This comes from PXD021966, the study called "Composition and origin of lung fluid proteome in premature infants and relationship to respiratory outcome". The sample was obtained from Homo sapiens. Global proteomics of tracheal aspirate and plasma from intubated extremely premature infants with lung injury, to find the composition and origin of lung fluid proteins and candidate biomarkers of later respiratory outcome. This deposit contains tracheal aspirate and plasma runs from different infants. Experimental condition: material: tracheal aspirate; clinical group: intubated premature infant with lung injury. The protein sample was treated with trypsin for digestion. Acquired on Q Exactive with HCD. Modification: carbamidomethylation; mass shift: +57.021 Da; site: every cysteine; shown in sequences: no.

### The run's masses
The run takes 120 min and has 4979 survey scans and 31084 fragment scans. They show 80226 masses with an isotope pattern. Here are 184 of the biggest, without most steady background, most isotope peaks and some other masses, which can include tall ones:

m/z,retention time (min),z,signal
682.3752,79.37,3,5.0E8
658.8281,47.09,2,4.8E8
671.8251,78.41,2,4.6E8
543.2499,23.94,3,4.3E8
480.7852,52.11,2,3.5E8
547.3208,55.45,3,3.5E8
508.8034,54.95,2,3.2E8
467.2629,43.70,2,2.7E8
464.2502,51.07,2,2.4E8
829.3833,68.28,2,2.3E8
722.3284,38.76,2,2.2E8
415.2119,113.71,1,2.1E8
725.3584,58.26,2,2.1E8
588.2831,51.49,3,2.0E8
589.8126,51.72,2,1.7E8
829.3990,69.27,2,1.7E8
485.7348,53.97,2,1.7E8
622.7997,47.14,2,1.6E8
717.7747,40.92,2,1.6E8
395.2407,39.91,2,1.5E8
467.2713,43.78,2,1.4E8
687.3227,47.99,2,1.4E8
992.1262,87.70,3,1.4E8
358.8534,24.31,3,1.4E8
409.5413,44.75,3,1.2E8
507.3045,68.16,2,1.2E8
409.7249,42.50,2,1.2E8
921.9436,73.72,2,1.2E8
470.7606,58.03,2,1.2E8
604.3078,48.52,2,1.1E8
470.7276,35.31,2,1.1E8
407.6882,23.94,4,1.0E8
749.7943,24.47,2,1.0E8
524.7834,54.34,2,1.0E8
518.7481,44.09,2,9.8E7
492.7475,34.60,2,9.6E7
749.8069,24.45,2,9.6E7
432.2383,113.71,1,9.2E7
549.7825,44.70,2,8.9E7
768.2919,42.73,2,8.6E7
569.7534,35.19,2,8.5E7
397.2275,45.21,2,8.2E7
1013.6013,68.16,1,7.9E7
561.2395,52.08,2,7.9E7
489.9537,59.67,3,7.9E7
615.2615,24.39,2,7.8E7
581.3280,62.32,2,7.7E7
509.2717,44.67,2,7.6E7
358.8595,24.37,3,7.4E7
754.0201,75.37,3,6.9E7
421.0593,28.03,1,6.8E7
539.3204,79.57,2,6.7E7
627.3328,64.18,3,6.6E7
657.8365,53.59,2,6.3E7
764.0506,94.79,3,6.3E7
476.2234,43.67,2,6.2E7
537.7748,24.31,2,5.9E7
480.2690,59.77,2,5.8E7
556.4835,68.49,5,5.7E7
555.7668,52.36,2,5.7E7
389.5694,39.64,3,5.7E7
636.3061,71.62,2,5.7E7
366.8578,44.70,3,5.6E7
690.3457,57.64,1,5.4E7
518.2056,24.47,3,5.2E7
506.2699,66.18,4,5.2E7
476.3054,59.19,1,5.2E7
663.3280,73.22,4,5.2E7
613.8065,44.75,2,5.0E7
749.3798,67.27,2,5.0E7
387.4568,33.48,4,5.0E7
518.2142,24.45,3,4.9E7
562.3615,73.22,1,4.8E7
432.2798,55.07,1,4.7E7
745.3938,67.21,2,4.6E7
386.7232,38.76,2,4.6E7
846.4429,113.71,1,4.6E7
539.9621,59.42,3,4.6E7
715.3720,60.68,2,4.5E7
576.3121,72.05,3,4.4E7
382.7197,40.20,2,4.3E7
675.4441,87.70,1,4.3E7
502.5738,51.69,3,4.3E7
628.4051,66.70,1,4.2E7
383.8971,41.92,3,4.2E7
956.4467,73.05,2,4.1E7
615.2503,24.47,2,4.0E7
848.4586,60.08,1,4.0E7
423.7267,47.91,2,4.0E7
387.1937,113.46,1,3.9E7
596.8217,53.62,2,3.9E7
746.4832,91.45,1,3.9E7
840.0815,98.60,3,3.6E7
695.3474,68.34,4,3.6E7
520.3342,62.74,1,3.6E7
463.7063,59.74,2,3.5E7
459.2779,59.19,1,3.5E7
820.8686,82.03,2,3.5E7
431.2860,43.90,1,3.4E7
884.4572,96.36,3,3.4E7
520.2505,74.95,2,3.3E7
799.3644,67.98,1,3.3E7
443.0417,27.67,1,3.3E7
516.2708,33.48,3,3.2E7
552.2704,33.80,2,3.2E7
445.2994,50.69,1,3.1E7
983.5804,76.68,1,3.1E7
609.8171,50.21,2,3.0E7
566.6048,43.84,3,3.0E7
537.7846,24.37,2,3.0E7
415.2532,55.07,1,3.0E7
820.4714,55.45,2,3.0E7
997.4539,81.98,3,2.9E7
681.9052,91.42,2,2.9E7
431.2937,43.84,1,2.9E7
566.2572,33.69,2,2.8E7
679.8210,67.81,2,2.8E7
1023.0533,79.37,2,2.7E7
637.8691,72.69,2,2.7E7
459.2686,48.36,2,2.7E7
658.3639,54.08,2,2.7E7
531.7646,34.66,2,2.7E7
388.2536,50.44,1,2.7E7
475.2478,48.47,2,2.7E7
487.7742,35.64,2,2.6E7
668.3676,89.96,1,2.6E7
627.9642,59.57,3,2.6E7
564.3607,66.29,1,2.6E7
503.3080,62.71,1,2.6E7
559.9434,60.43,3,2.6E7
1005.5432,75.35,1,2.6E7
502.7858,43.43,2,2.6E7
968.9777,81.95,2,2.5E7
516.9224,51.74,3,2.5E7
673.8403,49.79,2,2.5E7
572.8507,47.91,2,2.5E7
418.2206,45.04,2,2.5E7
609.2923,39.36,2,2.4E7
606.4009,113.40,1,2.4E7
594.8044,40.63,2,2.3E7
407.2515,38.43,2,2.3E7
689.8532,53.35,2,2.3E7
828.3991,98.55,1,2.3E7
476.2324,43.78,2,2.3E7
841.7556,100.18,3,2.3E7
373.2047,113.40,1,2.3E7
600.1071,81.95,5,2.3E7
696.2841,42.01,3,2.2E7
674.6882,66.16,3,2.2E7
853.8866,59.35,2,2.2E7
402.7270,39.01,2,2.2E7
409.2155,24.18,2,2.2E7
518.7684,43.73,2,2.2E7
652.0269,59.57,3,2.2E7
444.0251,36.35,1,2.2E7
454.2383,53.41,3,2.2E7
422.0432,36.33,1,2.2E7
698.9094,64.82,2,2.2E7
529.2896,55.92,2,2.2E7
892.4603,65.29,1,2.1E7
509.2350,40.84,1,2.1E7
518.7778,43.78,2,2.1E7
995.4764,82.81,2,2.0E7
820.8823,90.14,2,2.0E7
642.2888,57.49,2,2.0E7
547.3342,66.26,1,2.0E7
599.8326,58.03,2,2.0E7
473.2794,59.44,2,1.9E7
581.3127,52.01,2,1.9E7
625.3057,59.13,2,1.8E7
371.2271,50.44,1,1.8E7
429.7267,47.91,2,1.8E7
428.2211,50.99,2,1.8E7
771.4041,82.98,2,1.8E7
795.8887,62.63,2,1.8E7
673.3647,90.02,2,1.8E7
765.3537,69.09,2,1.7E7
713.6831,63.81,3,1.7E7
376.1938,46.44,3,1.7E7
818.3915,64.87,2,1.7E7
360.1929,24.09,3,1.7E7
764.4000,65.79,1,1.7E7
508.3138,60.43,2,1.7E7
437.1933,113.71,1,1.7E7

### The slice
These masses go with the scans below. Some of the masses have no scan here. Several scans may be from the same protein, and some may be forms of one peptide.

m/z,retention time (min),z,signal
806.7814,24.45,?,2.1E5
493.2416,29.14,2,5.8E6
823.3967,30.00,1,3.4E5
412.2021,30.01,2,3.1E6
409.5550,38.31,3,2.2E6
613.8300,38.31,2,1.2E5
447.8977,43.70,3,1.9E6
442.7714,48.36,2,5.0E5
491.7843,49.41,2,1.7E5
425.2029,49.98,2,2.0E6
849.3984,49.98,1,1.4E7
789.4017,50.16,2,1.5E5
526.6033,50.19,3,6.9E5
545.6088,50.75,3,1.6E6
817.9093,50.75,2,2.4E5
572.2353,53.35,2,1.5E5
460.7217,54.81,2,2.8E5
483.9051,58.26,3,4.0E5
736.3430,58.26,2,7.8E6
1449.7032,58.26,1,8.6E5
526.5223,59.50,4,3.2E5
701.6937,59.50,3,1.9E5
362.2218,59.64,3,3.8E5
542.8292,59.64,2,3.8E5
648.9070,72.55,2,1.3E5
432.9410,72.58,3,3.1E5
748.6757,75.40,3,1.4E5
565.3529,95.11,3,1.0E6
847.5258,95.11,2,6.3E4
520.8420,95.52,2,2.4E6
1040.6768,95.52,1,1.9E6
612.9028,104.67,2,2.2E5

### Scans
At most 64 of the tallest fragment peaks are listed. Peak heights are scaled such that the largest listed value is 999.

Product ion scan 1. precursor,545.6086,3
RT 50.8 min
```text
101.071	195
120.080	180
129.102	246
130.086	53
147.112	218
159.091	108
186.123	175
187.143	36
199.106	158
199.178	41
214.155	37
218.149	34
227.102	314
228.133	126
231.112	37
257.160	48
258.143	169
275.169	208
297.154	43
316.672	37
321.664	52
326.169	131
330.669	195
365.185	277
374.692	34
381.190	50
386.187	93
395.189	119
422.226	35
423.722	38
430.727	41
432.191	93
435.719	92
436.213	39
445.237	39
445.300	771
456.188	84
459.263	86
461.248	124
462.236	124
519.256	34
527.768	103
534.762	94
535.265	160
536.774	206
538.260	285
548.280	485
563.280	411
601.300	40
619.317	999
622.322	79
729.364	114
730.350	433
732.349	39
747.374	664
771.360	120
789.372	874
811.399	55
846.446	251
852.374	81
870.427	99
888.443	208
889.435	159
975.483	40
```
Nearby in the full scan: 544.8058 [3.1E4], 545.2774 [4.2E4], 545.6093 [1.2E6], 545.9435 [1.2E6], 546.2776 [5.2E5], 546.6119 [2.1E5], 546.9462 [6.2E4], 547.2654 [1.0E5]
Possible peptides:
1. GKEFTPEVQASWQK (confidence 0.99)
Source protein: Hemoglobin subunit gamma-2 (HBG2, P69892) (or a close relative)
Peak identities: 101.071 is immonium Q | 120.080 is immonium F | 129.102 is y(1)-H2O | 130.086 is y(1)-NH3 | 147.112 is y(1) | 159.091 is immonium W | 186.123 is b(2) | 199.106 is int. TP | 227.102 is int. PE | 228.133 is int. VQ | 257.160 is y(2)-H2O | 258.143 is y(2)-NH3 | 275.169 is y(2) | 297.154 is b(3)-H2O | 321.664 is b(6)-H2O²⁺ | 326.169 is int. PEV | 330.669 is b(6)²⁺ | 365.185 is y(6)-H2O²⁺ | 386.187 is b(7)-H2O²⁺ | 395.189 is b(7)²⁺ | 423.722 is y(7)²⁺ | 435.719 is b(8)-H2O²⁺ | 436.213 is b(8)-NH3²⁺ | 461.248 is y(3) | 462.236 is b(4) | 527.768 is y(9)-H2O²⁺ | 535.265 is b(10)-H2O²⁺ | 536.774 is y(9)²⁺ | 548.280 is y(4) | 563.280 is b(5) | 601.300 is y(5)-H2O | 619.317 is y(5) | 729.364 is y(6)-H2O | 730.350 is y(6)-NH3 | 747.374 is y(6) | 771.360 is b(7)-H2O | 789.372 is b(7) | 846.446 is y(7) | 870.427 is b(8)-H2O | 888.443 is b(8) | 975.483 is y(8)

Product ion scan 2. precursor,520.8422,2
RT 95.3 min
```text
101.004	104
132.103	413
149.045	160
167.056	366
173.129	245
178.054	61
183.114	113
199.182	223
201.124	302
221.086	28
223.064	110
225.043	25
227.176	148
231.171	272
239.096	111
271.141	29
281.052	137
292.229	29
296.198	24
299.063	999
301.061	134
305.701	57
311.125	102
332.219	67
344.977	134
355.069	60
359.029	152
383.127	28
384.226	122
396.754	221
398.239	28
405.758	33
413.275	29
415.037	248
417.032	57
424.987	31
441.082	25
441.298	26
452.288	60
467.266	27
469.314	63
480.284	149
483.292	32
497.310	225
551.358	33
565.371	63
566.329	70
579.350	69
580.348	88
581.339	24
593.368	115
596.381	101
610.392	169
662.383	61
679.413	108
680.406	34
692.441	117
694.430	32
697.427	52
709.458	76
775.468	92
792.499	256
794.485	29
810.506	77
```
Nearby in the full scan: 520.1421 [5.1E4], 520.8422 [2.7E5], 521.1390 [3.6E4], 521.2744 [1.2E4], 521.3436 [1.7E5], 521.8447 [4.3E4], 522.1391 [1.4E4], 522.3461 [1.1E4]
Possible peptides:
1. LLGNVLVTVL (confidence 0.99)
Source protein: Hemoglobin subunit gamma-2 (HBG2, P69892) (or a close relative)
Peak identities: 132.103 is y(1) | 199.182 is a(2) | 227.176 is b(2) | 231.171 is y(2) | 271.141 is int. GNV | 332.219 is y(3) | 384.226 is int. LGNV | 398.239 is b(4) | 413.275 is y(4)-H2O | 469.314 is a(5) | 480.284 is b(5)-NH3 | 497.310 is b(5) | 593.368 is b(6)-NH3 | 610.392 is b(6) | 692.441 is b(7)-NH3 | 709.458 is b(7) | 792.499 is b(8)-H2O | 810.506 is b(8)

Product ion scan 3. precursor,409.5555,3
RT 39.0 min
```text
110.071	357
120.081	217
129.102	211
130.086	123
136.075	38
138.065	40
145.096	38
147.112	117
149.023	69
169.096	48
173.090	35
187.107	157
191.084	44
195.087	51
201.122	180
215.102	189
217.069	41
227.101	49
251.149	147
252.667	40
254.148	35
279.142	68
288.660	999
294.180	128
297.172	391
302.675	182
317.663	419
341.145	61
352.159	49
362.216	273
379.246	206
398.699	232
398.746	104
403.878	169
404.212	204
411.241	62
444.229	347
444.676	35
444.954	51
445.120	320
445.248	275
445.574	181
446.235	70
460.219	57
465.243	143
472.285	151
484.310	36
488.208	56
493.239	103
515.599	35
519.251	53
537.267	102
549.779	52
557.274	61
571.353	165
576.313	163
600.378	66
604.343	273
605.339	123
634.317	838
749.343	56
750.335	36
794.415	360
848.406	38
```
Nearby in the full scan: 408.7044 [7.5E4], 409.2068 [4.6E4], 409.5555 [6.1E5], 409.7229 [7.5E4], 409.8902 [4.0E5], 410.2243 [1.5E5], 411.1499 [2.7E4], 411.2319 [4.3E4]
Possible peptides:
1. KLHVDPENFK (confidence 0.99)
Source protein: Hemoglobin subunit gamma-2 (HBG2, P69892) (or a close relative)
Peak identities: 110.071 is immonium H | 120.081 is immonium F | 129.102 is y(1)-H2O | 130.086 is y(1)-NH3 | 147.112 is y(1) | 187.107 is int. VD-CO | 215.102 is int. VD | 227.101 is int. PE | 251.149 is int. LH | 288.660 is b(5)-NH3²⁺ | 294.180 is y(2) | 297.172 is b(5)²⁺ | 317.663 is y(5)²⁺ | 341.145 is int. PEN | 352.159 is int. HVD | 362.216 is b(3)-NH3 | 379.246 is b(3) | 403.878 is prec-NH3³⁺ | 404.212 is prec-NH3³⁺ iso1 | 465.243 is int. LHVD | 493.239 is y(8)²⁺ | 519.251 is y(4)-H2O | 537.267 is y(4) | 549.779 is y(9)²⁺ | 576.313 is b(5)-NH3 | 634.317 is y(5) | 749.343 is y(6) | 848.406 is y(7)

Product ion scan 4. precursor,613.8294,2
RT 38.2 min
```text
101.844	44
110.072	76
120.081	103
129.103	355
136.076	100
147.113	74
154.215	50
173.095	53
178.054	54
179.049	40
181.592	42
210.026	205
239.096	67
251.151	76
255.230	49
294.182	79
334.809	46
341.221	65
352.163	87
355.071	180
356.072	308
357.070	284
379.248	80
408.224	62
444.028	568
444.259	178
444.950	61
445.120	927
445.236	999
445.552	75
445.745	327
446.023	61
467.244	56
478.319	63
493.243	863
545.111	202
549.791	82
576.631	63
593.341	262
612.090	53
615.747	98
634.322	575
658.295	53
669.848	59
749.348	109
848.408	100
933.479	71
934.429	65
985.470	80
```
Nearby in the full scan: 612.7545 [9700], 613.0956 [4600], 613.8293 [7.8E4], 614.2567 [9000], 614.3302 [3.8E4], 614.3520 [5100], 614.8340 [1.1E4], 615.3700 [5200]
The same neutral mass as scan 3, at another charge. Recurring here: scan 3's b(3), y(1), y(2), y(5), y(6), y(7), y(8)²⁺ and y(9)²⁺.
Possible peptides:
1. KLHVDPENFK (confidence 0.99)
Source protein: Hemoglobin subunit gamma-2 (HBG2, P69892) (or a close relative)
Peak identities: 110.072 is immonium H | 120.081 is immonium F | 129.103 is y(1)-H2O | 147.113 is y(1) | 294.182 is y(2) | 352.163 is int. HVD | 379.248 is b(3) | 408.224 is y(3) | 467.244 is b(8)²⁺ | 478.319 is b(4) | 493.243 is y(8)²⁺ | 549.791 is y(9)²⁺ | 593.341 is b(5) | 634.322 is y(5) | 749.348 is y(6) | 848.408 is y(7) | 933.479 is b(8) | 985.470 is y(8)

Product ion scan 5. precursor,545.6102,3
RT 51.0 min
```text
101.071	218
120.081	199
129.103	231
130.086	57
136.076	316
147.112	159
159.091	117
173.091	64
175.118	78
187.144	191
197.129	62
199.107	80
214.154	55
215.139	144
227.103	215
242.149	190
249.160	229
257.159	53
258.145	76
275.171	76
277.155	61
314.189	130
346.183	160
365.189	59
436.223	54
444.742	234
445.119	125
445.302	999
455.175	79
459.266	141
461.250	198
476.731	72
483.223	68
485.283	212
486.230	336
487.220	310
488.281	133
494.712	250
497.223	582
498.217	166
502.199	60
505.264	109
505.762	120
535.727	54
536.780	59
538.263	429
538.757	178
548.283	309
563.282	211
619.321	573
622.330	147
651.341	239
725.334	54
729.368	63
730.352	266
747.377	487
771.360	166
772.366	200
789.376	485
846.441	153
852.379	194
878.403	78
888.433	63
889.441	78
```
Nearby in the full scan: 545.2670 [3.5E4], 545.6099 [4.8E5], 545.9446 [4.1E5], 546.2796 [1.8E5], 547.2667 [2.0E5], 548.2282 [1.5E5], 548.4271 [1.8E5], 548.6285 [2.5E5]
The same precursor as scan 1 and at about the same time. The peaks in common include that scan's y(1), y(2), y(3), y(4), y(5), y(6), y(7) and y(9)²⁺.
Possible peptides:
1. GKEFTPEVQASWQK (confidence 0.99)
Source protein: Hemoglobin subunit gamma-2 (HBG2, P69892) (or a close relative)
Peak identities: 101.071 is immonium Q | 120.081 is immonium F | 129.103 is y(1)-H2O | 130.086 is y(1)-NH3 | 147.112 is y(1) | 159.091 is immonium W | 257.159 is y(2)-H2O | 258.145 is y(2)-NH3 | 275.171 is y(2) | 365.189 is y(6)-H2O²⁺ | 461.250 is y(3) | 536.780 is y(9)²⁺ | 548.283 is y(4) | 563.282 is b(5) | 619.321 is y(5) | 729.368 is y(6)-H2O | 730.352 is y(6)-NH3 | 747.377 is y(6) | 771.360 is b(7)-H2O | 789.376 is b(7) | 846.441 is y(7)

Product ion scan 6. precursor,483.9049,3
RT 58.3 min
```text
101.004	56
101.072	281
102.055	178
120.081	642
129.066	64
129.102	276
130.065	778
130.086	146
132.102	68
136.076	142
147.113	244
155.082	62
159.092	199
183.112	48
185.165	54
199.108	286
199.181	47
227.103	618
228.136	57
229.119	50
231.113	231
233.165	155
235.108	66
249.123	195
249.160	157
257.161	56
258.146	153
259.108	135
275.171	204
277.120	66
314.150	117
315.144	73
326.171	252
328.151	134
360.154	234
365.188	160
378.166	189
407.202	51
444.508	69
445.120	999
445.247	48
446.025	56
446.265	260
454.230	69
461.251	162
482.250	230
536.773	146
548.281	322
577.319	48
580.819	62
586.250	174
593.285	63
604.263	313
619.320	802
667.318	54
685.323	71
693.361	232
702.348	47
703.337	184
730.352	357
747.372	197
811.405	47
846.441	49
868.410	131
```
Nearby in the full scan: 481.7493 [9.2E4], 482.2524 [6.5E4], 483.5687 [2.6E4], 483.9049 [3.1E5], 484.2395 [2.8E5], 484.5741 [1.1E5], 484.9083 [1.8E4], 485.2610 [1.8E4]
Compared with scan 1, the neutral mass is about 185.11 Da lighter. Recurring here: that scan's y(1), y(2), y(3), y(4), y(5), y(6), y(7) and y(9)²⁺. Moved by the same mass: that scan's b(4) to 277.120 (b(2) here), b(5) to 378.166 (b(3) here), b(7) to 604.263 (b(5) here), b(8) to 703.337 (b(6) here).
Possible peptides:
1. EFTPEVQASWQK (confidence 0.99)
Source protein: Hemoglobin subunit gamma-2 (HBG2, P69892) (or a close relative)
Peak identities: 101.072 is immonium Q | 102.055 is a(1) | 120.081 is immonium F | 129.102 is y(1)-H2O | 130.086 is y(1)-NH3 | 147.113 is y(1) | 159.092 is immonium W | 199.108 is int. TP | 227.103 is int. PE | 228.136 is int. VQ | 229.119 is int. EV | 249.123 is a(2) | 257.161 is y(2)-H2O | 258.146 is y(2)-NH3 | 259.108 is b(2)-H2O | 275.171 is y(2) | 277.120 is b(2) | 315.144 is int. WQ | 326.171 is int. PEV | 328.151 is int. TPE | 360.154 is b(3)-H2O | 365.188 is y(6)-H2O²⁺ | 378.166 is b(3) | 454.230 is int. PEVQ | 461.251 is y(3) | 536.773 is y(9)²⁺ | 548.281 is y(4) | 586.250 is b(5)-H2O | 604.263 is b(5) | 619.320 is y(5) | 685.323 is b(6)-H2O | 703.337 is b(6) | 730.352 is y(6)-NH3 | 747.372 is y(6) | 846.441 is y(7)

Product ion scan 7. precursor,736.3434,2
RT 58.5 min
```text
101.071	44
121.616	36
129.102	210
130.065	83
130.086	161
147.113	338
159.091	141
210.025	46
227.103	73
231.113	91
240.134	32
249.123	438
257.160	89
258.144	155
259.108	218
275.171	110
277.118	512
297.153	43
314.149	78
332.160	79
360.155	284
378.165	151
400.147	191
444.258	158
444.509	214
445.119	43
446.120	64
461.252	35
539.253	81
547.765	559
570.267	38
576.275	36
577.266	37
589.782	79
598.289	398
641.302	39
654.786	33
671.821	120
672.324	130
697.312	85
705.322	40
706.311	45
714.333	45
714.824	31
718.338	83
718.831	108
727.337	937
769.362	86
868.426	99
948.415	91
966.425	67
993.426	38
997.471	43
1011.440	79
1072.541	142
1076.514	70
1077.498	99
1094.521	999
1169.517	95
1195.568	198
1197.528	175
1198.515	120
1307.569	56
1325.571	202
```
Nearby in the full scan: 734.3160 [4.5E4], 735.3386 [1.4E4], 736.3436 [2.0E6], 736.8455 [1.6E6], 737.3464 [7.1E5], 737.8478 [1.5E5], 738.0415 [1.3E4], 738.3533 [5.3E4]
Possible peptides: not identified

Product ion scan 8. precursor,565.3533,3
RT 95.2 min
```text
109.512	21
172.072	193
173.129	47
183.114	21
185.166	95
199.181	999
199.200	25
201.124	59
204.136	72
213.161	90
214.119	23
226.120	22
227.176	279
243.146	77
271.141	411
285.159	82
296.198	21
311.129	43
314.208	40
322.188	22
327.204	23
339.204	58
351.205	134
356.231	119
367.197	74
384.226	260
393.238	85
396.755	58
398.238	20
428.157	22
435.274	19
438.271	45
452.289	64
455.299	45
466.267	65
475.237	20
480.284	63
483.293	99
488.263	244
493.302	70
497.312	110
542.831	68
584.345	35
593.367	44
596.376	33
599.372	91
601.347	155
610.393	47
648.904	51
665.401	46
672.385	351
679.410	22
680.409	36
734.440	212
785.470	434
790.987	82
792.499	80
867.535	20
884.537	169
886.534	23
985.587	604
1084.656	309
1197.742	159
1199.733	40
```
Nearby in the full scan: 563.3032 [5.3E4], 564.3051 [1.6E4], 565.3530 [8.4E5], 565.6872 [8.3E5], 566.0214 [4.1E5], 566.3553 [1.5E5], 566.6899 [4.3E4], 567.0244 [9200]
Compared with scan 2, this peptide measures about 653.37 Da heavier. Shared peaks include that scan's b(2), b(4), b(5) and b(6). Shifted by that mass: scan 2's y(1) to 785.470 (y(7) here), y(2) to 884.537 (y(8) here), y(3) to 985.587 (y(9) here).
Possible peptides:
1. LLGNVLVTVLAIHFGK (confidence 0.99)
Source protein: Hemoglobin subunit gamma-2 (HBG2, P69892) (or a close relative)
Peak identities: 172.072 is int. GN | 173.129 is int. VT-CO | 183.114 is int. VT-H2O | 185.166 is int. VL-CO | 199.181 is a(2) | 201.124 is int. VT | 204.136 is y(2) | 213.161 is int. VL | 214.119 is int. NV | 227.176 is b(2) | 271.141 is int. GNV | 285.159 is int. LGN | 296.198 is int. LVT-H2O | 314.208 is int. LVT | 322.188 is int. AIH | 327.204 is int. NVL | 351.205 is y(3) | 384.226 is int. LGNV | 393.238 is y(7)²⁺ | 398.238 is b(4) | 435.274 is int. LAIH | 480.284 is b(5)-NH3 | 488.263 is y(4) | 493.302 is y(9)²⁺ | 497.312 is b(5) | 542.831 is y(10)²⁺ | 593.367 is b(6)-NH3 | 599.372 is y(11)²⁺ | 601.347 is y(5) | 610.393 is b(6) | 648.904 is y(12)²⁺ | 672.385 is y(6) | 734.440 is y(14)²⁺ | 785.470 is y(7) | 790.987 is y(15)²⁺ | 792.499 is b(8)-H2O | 884.537 is y(8) | 985.587 is y(9) | 1084.656 is y(10) | 1197.742 is y(11)

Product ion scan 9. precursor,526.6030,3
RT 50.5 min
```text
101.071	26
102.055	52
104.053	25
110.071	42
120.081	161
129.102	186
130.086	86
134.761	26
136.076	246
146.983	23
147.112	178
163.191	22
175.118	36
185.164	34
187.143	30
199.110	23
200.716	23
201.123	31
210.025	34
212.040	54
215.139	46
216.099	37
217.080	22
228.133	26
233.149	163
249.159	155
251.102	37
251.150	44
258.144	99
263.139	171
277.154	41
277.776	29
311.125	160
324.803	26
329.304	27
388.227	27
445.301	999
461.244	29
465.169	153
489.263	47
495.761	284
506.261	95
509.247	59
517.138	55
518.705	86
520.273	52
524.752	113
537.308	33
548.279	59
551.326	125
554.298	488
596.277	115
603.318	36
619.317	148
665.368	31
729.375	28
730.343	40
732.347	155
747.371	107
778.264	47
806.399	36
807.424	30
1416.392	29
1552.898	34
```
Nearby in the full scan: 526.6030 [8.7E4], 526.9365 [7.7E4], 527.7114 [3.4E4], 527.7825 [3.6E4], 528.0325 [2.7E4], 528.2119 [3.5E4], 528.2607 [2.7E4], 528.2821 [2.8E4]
Against scan 1, this peptide measures about 57.02 Da lighter. Shared peaks include that scan's y(1), y(3), y(4), y(5) and y(6). Moved by the same mass: scan 1's b(5) to 506.261 (b(4) here), b(7) to 732.347 (b(6) here).
Possible peptides:
1. KEFTPEVQASWQK (confidence 0.99)
Source protein: Hemoglobin subunit gamma-2 (HBG2, P69892) (or a close relative)
Peak identities: 101.071 is immonium Q | 102.055 is immonium E | 120.081 is immonium F | 129.102 is y(1)-H2O | 130.086 is y(1)-NH3 | 147.112 is y(1) | 258.144 is b(2) | 461.244 is y(3) | 506.261 is b(4) | 548.279 is y(4) | 603.318 is b(5) | 619.317 is y(5) | 729.375 is y(6)-H2O | 730.343 is y(6)-NH3 | 732.347 is b(6) | 747.371 is y(6)

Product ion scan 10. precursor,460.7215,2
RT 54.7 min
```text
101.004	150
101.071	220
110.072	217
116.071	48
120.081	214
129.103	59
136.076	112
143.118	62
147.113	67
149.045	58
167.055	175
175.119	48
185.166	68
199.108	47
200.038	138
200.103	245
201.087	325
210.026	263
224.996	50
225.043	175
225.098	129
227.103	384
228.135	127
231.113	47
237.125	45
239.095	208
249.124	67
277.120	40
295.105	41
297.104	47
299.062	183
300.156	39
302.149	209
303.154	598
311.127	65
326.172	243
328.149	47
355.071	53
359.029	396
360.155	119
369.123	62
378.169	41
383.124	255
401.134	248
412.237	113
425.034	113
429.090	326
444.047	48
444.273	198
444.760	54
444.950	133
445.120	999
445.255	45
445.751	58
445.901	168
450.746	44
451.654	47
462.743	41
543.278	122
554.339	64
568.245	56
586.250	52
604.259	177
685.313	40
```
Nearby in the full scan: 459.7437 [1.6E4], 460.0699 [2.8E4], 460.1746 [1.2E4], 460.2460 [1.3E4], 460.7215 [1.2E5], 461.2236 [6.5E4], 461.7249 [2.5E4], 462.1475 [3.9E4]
Possible peptides:
1. EFTPEVQA (confidence 0.45)
Source protein: Hemoglobin subunit gamma-2 (HBG2, P69892) (or a close relative), if the peptide is right
Peak identities: 101.071 is immonium Q | 120.081 is immonium F | 200.103 is y(2)-H2O | 201.087 is y(2)-NH3 | 249.124 is a(2) | 277.120 is b(2) | 300.156 is y(3)-NH3 | 360.155 is b(3)-H2O | 378.169 is b(3) | 543.278 is y(5) | 586.250 is b(5)-H2O | 604.259 is b(5) | 685.313 is b(6)-H2O

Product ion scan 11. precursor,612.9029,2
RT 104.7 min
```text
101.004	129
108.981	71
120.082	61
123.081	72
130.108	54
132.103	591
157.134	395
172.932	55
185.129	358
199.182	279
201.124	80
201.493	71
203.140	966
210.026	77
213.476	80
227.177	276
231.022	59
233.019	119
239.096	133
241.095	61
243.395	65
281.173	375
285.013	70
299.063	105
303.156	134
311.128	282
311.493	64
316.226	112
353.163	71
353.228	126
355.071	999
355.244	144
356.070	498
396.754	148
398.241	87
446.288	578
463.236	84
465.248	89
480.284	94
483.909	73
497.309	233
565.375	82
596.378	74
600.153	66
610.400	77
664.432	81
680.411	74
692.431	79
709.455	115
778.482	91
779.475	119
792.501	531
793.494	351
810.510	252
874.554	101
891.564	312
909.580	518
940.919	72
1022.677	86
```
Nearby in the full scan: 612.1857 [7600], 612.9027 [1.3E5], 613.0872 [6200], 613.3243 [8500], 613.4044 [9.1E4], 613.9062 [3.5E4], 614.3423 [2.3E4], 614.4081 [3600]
Relative to scan 2, this peptide measures about 184.12 Da heavier. Recurring here: that scan's b(2), b(4), b(5), b(6), b(7), b(8) and y(1).
Possible peptides:
1. LLGNVLVTVLAI (confidence 0.99)
Source protein: Hemoglobin subunit gamma-2 (HBG2, P69892) (or a close relative)
Peak identities: 132.103 is y(1) | 185.129 is y(2)-H2O | 199.182 is a(2) | 201.124 is int. VT | 203.140 is y(2) | 227.177 is b(2) | 316.226 is y(3) | 398.241 is b(4) | 480.284 is b(5)-NH3 | 497.309 is b(5) | 610.400 is b(6) | 692.431 is b(7)-NH3 | 709.455 is b(7) | 792.501 is b(8)-H2O | 793.494 is b(8)-NH3 | 810.510 is b(8) | 891.564 is b(9)-H2O | 909.580 is b(9) | 1022.677 is b(10)

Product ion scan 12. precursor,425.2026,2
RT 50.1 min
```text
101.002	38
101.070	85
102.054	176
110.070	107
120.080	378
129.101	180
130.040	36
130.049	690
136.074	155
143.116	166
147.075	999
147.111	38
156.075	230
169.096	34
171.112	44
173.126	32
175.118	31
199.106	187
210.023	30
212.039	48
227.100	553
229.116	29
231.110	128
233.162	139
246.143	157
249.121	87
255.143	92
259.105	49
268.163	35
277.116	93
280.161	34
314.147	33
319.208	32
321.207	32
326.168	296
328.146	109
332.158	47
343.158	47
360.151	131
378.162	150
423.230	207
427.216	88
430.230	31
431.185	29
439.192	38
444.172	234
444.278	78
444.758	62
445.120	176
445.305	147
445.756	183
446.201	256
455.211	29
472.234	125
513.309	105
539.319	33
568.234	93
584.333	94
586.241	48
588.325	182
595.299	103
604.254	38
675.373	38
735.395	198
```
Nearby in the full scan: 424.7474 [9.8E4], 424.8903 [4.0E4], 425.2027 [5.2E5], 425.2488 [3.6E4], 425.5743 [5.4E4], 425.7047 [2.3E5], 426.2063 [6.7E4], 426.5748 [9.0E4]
Relative to scan 6, the neutral mass is about 600.30 Da lighter. Recurring here: that scan's b(2), b(3) and b(5). Moved by the same mass: that scan's y(6) to 147.075 (y(1) here), y(7) to 246.143 (y(2) here).
Possible peptides:
1. EFTPEVQ (confidence 0.90)
Source protein: Hemoglobin subunit gamma-2 (HBG2, P69892) (or a close relative)
Peak identities: 101.070 is immonium Q | 102.054 is a(1) | 120.080 is immonium F | 130.049 is y(1)-NH3 | 147.075 is y(1) | 229.116 is y(2)-NH3 | 246.143 is y(2) | 249.121 is a(2) | 259.105 is b(2)-H2O | 277.116 is b(2) | 326.168 is int. PEV | 328.146 is int. TPE | 360.151 is b(3)-H2O | 378.162 is b(3) | 427.216 is int. TPEV | 455.211 is y(4)-NH3 | 472.234 is y(4) | 586.241 is b(5)-H2O | 604.254 is b(5)

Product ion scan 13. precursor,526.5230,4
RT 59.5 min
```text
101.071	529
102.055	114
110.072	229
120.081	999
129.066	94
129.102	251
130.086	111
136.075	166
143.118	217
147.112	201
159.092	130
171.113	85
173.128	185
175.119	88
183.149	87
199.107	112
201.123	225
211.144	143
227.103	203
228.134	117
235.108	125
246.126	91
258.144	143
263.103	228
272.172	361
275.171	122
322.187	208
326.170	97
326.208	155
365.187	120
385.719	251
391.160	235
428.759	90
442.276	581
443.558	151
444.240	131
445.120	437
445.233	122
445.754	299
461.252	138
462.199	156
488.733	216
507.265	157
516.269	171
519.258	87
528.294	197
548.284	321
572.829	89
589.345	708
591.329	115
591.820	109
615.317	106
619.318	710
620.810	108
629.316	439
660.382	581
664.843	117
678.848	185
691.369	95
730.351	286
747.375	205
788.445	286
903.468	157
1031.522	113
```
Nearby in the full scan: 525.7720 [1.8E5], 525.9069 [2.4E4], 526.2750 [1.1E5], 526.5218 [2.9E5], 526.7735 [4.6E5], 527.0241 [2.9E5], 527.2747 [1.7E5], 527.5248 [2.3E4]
Relative to scan 5, this peptide measures about 468.25 Da heavier. Shared peaks include scan 5's y(1), y(2), y(3), y(4), y(5) and y(6). Shifted by that mass: that scan's b(5) to 1031.522 (b(9) here).
Possible peptides:
1. AIHFGKEFTPEVQASWQK (confidence 0.99)
Source protein: Hemoglobin subunit gamma-2 (HBG2, P69892) (or a close relative)
Peak identities: 101.071 is immonium Q | 102.055 is immonium E | 110.072 is immonium H | 120.081 is immonium F | 129.102 is y(1)-H2O | 130.086 is y(1)-NH3 | 147.112 is y(1) | 159.092 is immonium W | 258.144 is y(2)-NH3 | 275.171 is y(2) | 322.187 is b(3) | 326.170 is int. PEV | 365.187 is y(6)-H2O²⁺ | 461.252 is y(3) | 507.265 is b(9)-H2O²⁺ | 516.269 is b(9)²⁺ | 548.284 is y(4) | 619.318 is y(5) | 629.316 is b(11)²⁺ | 678.848 is b(12)²⁺ | 730.351 is y(6)-NH3 | 747.375 is y(6) | 1031.522 is b(9)

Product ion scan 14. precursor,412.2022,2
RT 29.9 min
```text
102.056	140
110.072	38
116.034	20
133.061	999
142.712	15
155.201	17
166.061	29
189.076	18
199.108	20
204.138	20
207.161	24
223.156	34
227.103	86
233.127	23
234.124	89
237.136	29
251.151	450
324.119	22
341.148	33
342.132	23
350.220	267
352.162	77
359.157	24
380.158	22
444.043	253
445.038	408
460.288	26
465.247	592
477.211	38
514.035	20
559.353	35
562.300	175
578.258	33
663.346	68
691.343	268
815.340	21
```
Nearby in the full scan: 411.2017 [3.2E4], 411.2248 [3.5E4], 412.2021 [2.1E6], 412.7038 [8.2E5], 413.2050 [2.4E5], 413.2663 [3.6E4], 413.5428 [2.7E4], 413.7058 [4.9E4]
Possible peptides:
1. LHVDPEN (confidence 0.95)
Source protein: Hemoglobin subunit gamma-2 (HBG2, P69892) (or a close relative)
Peak identities: 102.056 is immonium E | 110.072 is immonium H | 116.034 is y(1)-NH3 | 133.061 is y(1) | 199.108 is int. PE-CO | 223.156 is a(2) | 227.103 is int. PE | 233.127 is b(4)²⁺ | 237.136 is int. HV | 251.151 is b(2) | 341.148 is y(3)-H2O | 342.132 is y(3)-NH3 | 350.220 is b(3) | 352.162 is int. HVD | 359.157 is y(3) | 465.247 is b(4) | 562.300 is b(5) | 663.346 is a(6) | 691.343 is b(6)

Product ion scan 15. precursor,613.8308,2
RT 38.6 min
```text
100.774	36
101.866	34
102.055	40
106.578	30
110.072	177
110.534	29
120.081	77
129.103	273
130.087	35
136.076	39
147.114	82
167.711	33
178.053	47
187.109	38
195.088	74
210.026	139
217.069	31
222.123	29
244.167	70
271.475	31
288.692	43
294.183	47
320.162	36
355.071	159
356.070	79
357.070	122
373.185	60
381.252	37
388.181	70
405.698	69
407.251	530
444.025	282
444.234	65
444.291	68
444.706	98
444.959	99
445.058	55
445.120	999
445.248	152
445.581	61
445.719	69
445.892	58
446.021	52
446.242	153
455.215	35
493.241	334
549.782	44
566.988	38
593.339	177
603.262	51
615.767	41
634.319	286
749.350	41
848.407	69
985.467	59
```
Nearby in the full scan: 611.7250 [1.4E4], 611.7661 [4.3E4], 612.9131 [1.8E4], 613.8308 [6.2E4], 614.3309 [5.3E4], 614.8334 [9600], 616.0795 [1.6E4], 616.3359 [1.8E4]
Same neutral mass as scan 3, at another charge and at about the same time. Shared peaks include that scan's y(1), y(2), y(5), y(6), y(7), y(8)²⁺ and y(9)²⁺.
Possible peptides:
1. KLHVDPENFK (confidence 0.99)
Source protein: Hemoglobin subunit gamma-2 (HBG2, P69892) (or a close relative)
Peak identities: 102.055 is immonium E | 110.072 is immonium H | 120.081 is immonium F | 129.103 is y(1)-H2O | 130.087 is y(1)-NH3 | 147.114 is y(1) | 294.183 is y(2) | 493.241 is y(8)²⁺ | 549.782 is y(9)²⁺ | 593.339 is b(5) | 634.319 is y(5) | 749.350 is y(6) | 848.407 is y(7) | 985.467 is y(8)

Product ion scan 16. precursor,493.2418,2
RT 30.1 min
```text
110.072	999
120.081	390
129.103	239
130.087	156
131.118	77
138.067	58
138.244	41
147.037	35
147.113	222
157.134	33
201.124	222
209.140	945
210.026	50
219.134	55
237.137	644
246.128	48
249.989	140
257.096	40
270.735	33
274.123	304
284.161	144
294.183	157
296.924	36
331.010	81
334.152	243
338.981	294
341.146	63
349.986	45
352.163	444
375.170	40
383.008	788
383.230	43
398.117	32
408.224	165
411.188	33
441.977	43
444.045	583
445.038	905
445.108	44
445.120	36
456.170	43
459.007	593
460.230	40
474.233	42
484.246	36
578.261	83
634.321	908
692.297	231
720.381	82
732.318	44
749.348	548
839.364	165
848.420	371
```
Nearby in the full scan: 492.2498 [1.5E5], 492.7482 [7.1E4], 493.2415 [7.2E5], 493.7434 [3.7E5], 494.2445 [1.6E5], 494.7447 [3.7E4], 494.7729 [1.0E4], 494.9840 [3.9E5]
Against scan 4, the neutral mass is about 241.18 Da lighter. Recurring here: that scan's y(1), y(2), y(3), y(5), y(6) and y(7). Moved by the same mass: that scan's b(4) to 237.137 (b(2) here), b(5) to 352.163 (b(3) here), b(8) to 692.297 (b(6) here).
Possible peptides:
1. HVDPENFK (confidence 0.99)
Source protein: Hemoglobin subunit gamma-2 (HBG2, P69892) (or a close relative)
Peak identities: 110.072 is immonium H | 120.081 is immonium F | 129.103 is y(1)-H2O | 130.087 is y(1)-NH3 | 147.113 is y(1) | 209.140 is a(2) | 237.137 is b(2) | 294.183 is y(2) | 334.152 is b(3)-H2O | 341.146 is int. PEN | 352.163 is b(3) | 375.170 is y(6)²⁺ | 408.224 is y(3) | 411.188 is b(7)-H2O²⁺ | 456.170 is int. DPEN | 578.261 is b(5) | 634.321 is y(5) | 692.297 is b(6) | 732.318 is y(6)-NH3 | 749.348 is y(6) | 839.364 is b(7) | 848.420 is y(7)

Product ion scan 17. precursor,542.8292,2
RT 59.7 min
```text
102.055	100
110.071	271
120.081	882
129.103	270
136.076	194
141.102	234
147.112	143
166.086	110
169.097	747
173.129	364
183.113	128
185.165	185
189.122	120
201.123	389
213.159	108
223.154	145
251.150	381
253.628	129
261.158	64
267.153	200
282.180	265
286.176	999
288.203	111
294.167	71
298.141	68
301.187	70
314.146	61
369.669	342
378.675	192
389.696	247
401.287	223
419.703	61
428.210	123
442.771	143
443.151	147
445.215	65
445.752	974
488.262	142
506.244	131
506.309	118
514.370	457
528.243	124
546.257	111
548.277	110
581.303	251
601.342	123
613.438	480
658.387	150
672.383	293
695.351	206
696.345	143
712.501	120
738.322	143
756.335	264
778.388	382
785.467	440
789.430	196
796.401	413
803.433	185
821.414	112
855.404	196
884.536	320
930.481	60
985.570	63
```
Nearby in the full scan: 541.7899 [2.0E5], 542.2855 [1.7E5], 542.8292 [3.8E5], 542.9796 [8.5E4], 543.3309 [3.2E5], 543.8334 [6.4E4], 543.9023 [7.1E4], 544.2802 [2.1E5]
Relative to scan 8, this peptide measures about 609.39 Da lighter. The peaks in common include scan 8's y(4), y(5), y(6), y(7) and y(8).
Possible peptides:
1. VTVLAIHFGK (confidence 0.99)
Source protein: Hemoglobin subunit gamma-2 (HBG2, P69892) (or a close relative)
Peak identities: 110.071 is immonium H | 120.081 is immonium F | 129.103 is y(1)-H2O | 147.112 is y(1) | 173.129 is a(2) | 183.113 is b(2)-H2O | 201.123 is b(2) | 282.180 is b(3)-H2O | 442.771 is y(8)²⁺ | 488.262 is y(4) | 601.342 is y(5) | 672.383 is y(6) | 785.467 is y(7) | 884.536 is y(8)

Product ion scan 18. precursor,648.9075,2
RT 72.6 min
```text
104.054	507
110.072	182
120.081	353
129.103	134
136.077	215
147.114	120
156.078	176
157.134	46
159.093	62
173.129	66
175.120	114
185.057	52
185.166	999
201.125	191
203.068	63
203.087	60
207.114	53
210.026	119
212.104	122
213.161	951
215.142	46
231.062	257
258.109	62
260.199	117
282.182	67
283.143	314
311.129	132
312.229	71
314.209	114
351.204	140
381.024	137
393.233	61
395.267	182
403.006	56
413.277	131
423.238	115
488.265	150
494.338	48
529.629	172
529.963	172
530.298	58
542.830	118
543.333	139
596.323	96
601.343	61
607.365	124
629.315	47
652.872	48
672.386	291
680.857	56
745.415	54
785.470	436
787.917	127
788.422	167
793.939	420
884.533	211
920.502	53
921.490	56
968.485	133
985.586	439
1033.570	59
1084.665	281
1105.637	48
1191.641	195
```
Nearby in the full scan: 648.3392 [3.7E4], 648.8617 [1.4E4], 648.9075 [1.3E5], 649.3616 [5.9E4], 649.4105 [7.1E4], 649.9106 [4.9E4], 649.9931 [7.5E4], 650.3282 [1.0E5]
Compared with scan 17, this peptide measures about 212.16 Da heavier. Shared peaks include scan 17's y(1), y(4), y(5), y(6), y(7) and y(8). Moved by the same mass: scan 17's b(2) to 413.277 (b(4) here).
Possible peptides:
1. VLVTVLAIHFGK (confidence 0.99)
Source protein: Hemoglobin subunit gamma-2 (HBG2, P69892) (or a close relative)
Peak identities: 110.072 is immonium H | 120.081 is immonium F | 129.103 is y(1)-H2O | 147.114 is y(1) | 173.129 is int. VT-CO | 185.166 is a(2) | 201.125 is int. VT | 213.161 is b(2) | 312.229 is b(3) | 314.209 is int. LVT | 351.204 is y(3) | 393.233 is y(7)²⁺ | 395.267 is b(4)-H2O | 413.277 is b(4) | 488.265 is y(4) | 494.338 is b(5)-H2O | 542.830 is y(10)²⁺ | 543.333 is y(10)²⁺ iso1 | 601.343 is y(5) | 672.386 is y(6) | 785.470 is y(7) | 884.533 is y(8) | 985.586 is y(9) | 1084.665 is y(10)

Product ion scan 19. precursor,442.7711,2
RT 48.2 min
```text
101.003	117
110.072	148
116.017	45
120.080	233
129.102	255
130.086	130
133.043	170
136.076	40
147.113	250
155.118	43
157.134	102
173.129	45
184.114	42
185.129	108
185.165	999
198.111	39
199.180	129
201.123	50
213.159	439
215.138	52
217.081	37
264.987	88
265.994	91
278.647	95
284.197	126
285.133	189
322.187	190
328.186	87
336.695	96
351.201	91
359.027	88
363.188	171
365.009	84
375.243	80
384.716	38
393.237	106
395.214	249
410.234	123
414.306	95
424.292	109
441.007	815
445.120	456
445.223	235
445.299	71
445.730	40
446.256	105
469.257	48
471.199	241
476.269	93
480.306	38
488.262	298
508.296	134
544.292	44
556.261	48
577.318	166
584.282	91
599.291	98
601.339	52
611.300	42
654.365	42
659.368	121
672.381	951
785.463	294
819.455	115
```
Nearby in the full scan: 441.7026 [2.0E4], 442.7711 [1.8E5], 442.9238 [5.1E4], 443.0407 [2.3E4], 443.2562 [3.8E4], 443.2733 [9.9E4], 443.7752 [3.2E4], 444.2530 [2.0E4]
Relative to scan 17, the neutral mass is about 200.12 Da lighter. The peaks in common include that scan's y(1), y(4), y(5), y(6) and y(7).
Possible peptides:
1. VLAIHFGK (confidence 0.99)
Source protein: Hemoglobin subunit gamma-2 (HBG2, P69892) (or a close relative)
Peak identities: 110.072 is immonium H | 120.080 is immonium F | 129.102 is y(1)-H2O | 130.086 is y(1)-NH3 | 147.113 is y(1) | 157.134 is int. LA-CO | 185.129 is int. LA | 185.165 is a(2) | 213.159 is b(2) | 284.197 is b(3) | 285.133 is int. HF | 322.187 is int. AIH | 328.186 is y(6)-NH3²⁺ | 336.695 is y(6)²⁺ | 351.201 is y(3) | 393.237 is y(7)²⁺ | 469.257 is int. AIHF | 488.262 is y(4) | 601.339 is y(5) | 672.381 is y(6) | 785.463 is y(7)

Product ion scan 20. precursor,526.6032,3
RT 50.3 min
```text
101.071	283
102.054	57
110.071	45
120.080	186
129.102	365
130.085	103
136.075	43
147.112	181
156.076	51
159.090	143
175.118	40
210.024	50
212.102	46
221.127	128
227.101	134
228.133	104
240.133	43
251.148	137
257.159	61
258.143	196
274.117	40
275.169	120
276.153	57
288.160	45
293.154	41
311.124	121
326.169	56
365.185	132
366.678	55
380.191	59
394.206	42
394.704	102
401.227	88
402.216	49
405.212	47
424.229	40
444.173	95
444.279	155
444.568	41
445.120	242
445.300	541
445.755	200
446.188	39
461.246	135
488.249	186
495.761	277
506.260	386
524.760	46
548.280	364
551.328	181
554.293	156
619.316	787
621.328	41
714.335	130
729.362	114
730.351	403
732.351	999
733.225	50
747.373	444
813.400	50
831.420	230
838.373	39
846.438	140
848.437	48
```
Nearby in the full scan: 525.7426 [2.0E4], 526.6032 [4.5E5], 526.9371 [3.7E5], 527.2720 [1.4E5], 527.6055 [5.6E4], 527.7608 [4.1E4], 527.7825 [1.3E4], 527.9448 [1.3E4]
The same precursor as scan 9 and at about the same time. Shared peaks include that scan's b(2), b(4), b(6), y(1), y(3), y(4), y(5) and y(6).
Possible peptides:
1. KEFTPEVQASWQK (confidence 0.99)
Source protein: Hemoglobin subunit gamma-2 (HBG2, P69892) (or a close relative)
Peak identities: 101.071 is immonium Q | 102.054 is immonium E | 120.080 is immonium F | 129.102 is y(1)-H2O | 130.085 is y(1)-NH3 | 147.112 is y(1) | 159.090 is immonium W | 227.101 is int. PE | 228.133 is int. VQ | 240.133 is b(2)-H2O | 257.159 is y(2)-H2O | 258.143 is b(2) | 274.117 is int. SW | 275.169 is y(2) | 293.154 is b(5)-H2O²⁺ | 326.169 is int. PEV | 365.185 is y(6)-H2O²⁺ | 366.678 is b(6)²⁺ | 405.212 is b(3) | 461.246 is y(3) | 488.249 is y(8)²⁺ | 506.260 is b(4) | 548.280 is y(4) | 619.316 is y(5) | 714.335 is b(6)-H2O | 729.362 is y(6)-H2O | 730.351 is y(6)-NH3 | 732.351 is b(6) | 747.373 is y(6) | 831.420 is b(7) | 846.438 is y(7)

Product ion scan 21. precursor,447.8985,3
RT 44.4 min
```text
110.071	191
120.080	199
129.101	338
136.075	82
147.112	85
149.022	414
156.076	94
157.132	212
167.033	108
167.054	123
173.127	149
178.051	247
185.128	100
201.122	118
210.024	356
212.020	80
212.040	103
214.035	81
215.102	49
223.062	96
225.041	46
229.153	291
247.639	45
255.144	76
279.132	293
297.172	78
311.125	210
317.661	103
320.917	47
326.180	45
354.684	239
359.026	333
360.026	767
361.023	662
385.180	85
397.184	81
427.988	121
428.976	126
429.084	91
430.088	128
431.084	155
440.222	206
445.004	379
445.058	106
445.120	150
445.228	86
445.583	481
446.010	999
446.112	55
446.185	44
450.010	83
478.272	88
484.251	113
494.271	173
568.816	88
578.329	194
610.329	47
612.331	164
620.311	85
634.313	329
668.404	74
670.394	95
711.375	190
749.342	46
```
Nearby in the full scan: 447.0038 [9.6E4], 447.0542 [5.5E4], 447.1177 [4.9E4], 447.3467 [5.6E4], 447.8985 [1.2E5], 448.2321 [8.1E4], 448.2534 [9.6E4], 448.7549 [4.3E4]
Possible peptides:
1. DKLHVDPENFK (confidence 0.40)
Source protein: Hemoglobin subunit gamma-2 (HBG2, P69892) (or a close relative), if the peptide is right
Peak identities: 110.071 is immonium H | 120.080 is immonium F | 129.101 is y(1)-H2O | 147.112 is y(1) | 247.639 is b(4)²⁺ | 297.172 is b(5)²⁺ | 317.661 is y(5)²⁺ | 354.684 is b(6)²⁺ | 494.271 is b(4) | 634.313 is y(5) | 749.342 is y(6)

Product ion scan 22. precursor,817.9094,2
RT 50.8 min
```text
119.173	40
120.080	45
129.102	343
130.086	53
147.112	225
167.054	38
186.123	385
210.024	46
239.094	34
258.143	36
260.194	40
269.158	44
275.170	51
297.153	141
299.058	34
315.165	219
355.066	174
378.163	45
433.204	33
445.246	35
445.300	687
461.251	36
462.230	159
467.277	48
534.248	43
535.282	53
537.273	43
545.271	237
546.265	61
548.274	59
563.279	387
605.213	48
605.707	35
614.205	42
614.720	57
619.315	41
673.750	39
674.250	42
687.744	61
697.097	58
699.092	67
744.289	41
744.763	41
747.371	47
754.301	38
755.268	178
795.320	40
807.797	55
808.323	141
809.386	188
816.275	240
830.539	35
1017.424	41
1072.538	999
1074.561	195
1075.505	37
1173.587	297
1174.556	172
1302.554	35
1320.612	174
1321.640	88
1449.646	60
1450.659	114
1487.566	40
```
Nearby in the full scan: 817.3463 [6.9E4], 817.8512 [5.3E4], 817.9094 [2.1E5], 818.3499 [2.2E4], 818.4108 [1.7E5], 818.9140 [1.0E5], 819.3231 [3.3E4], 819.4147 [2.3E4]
Same neutral mass as scan 1, in a different charge state and at about the same time. Recurring here: that scan's b(4), b(5), y(1), y(2), y(3), y(4), y(5) and y(6).
Possible peptides:
1. GKEFTPEVQASWQK (confidence 0.99)
Source protein: Hemoglobin subunit gamma-2 (HBG2, P69892) (or a close relative)
Peak identities: 120.080 is immonium F | 129.102 is y(1)-H2O | 130.086 is y(1)-NH3 | 147.112 is y(1) | 186.123 is b(2) | 258.143 is y(2)-NH3 | 275.170 is y(2) | 297.153 is b(3)-H2O | 315.165 is b(3) | 378.163 is int. EFT | 461.251 is y(3) | 462.230 is b(4) | 535.282 is a(5) | 545.271 is b(5)-H2O | 548.274 is y(4) | 563.279 is b(5) | 619.315 is y(5) | 747.371 is y(6) | 809.386 is prec-NH3²⁺ | 1072.538 is y(9) | 1173.587 is y(10) | 1174.556 is b(11)

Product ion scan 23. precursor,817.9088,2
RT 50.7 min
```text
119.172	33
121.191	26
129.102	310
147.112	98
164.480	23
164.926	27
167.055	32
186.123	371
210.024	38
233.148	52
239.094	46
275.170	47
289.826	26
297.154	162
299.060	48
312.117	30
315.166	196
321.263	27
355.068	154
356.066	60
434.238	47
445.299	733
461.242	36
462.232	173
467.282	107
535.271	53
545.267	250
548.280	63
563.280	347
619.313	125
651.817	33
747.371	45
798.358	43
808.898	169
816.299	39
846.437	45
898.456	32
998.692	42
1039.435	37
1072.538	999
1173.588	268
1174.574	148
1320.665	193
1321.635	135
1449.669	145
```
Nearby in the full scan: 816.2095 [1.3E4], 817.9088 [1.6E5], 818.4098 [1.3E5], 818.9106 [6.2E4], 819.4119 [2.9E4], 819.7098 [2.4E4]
Same neutral mass as scan 1, in a different charge state and at about the same time. Shared peaks include that scan's b(5), y(1), y(2), y(3), y(4), y(5), y(6) and y(7).
Possible peptides:
1. GKEFTPEVQASWQK (confidence 0.99)
Source protein: Hemoglobin subunit gamma-2 (HBG2, P69892) (or a close relative)
Peak identities: 129.102 is y(1)-H2O | 147.112 is y(1) | 186.123 is b(2) | 275.170 is y(2) | 297.154 is b(3)-H2O | 315.166 is b(3) | 434.238 is a(4) | 461.242 is y(3) | 462.232 is b(4) | 535.271 is b(10)-H2O²⁺ | 545.267 is b(5)-H2O | 548.280 is y(4) | 563.280 is b(5) | 619.313 is y(5) | 651.817 is y(11)-H2O²⁺ | 747.371 is y(6) | 808.898 is prec-H2O²⁺ | 846.437 is y(7) | 1072.538 is y(9) | 1173.588 is y(10) | 1174.574 is b(11) | 1320.665 is y(11)

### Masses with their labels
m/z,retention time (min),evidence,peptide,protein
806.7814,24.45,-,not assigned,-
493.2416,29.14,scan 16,HVDPENFK,HBG2 (or a close relative)
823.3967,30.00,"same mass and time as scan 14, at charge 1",LHVDPEN,HBG2 (or a close relative)
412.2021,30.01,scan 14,LHVDPEN,HBG2 (or a close relative)
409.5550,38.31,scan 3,KLHVDPENFK,HBG2 (or a close relative)
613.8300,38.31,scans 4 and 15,KLHVDPENFK,HBG2 (or a close relative)
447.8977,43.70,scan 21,DKLHVDPENFK (only a guess),"HBG2 (or a close relative), if the peptide is right"
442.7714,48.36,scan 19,VLAIHFGK,HBG2 (or a close relative)
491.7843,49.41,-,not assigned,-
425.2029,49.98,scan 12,EFTPEVQ,HBG2 (or a close relative)
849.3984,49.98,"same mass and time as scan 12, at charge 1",EFTPEVQ,HBG2 (or a close relative)
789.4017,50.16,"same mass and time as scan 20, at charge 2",KEFTPEVQASWQK,HBG2 (or a close relative)
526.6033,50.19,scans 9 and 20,KEFTPEVQASWQK,HBG2 (or a close relative)
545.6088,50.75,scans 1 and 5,GKEFTPEVQASWQK,HBG2 (or a close relative)
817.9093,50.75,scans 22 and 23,GKEFTPEVQASWQK,HBG2 (or a close relative)
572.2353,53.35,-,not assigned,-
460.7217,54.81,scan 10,EFTPEVQA (only a guess),"HBG2 (or a close relative), if the peptide is right"
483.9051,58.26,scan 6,EFTPEVQASWQK,HBG2 (or a close relative)
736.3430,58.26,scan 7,not assigned,-
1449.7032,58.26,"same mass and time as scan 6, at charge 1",EFTPEVQASWQK,HBG2 (or a close relative)
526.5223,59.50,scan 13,AIHFGKEFTPEVQASWQK,HBG2 (or a close relative)
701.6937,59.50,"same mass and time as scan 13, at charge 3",AIHFGKEFTPEVQASWQK,HBG2 (or a close relative)
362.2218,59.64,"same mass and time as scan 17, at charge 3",VTVLAIHFGK,HBG2 (or a close relative)
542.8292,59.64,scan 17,VTVLAIHFGK,HBG2 (or a close relative)
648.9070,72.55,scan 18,VLVTVLAIHFGK,HBG2 (or a close relative)
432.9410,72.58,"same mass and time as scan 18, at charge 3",VLVTVLAIHFGK,HBG2 (or a close relative)
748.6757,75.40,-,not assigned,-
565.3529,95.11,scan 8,LLGNVLVTVLAIHFGK,HBG2 (or a close relative)
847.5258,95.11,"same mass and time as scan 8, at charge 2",LLGNVLVTVLAIHFGK,HBG2 (or a close relative)
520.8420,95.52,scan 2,LLGNVLVTVL,HBG2 (or a close relative)
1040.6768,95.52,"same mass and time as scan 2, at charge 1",LLGNVLVTVL,HBG2 (or a close relative)
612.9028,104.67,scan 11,LLGNVLVTVLAI,HBG2 (or a close relative)

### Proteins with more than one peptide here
- Scans 1, 2, 3, 4, 5, 6, 8, 9, 11, 12, 13, 14, 15, 16, 17, 18, 19, 20, 22 and 23: 14 peptides of Hemoglobin subunit gamma-2 (HBG2, P69892). These scans cover residues 96-133 of its 147 residues. Each could also come from a close relative. Scans 10 and 21 may belong here too.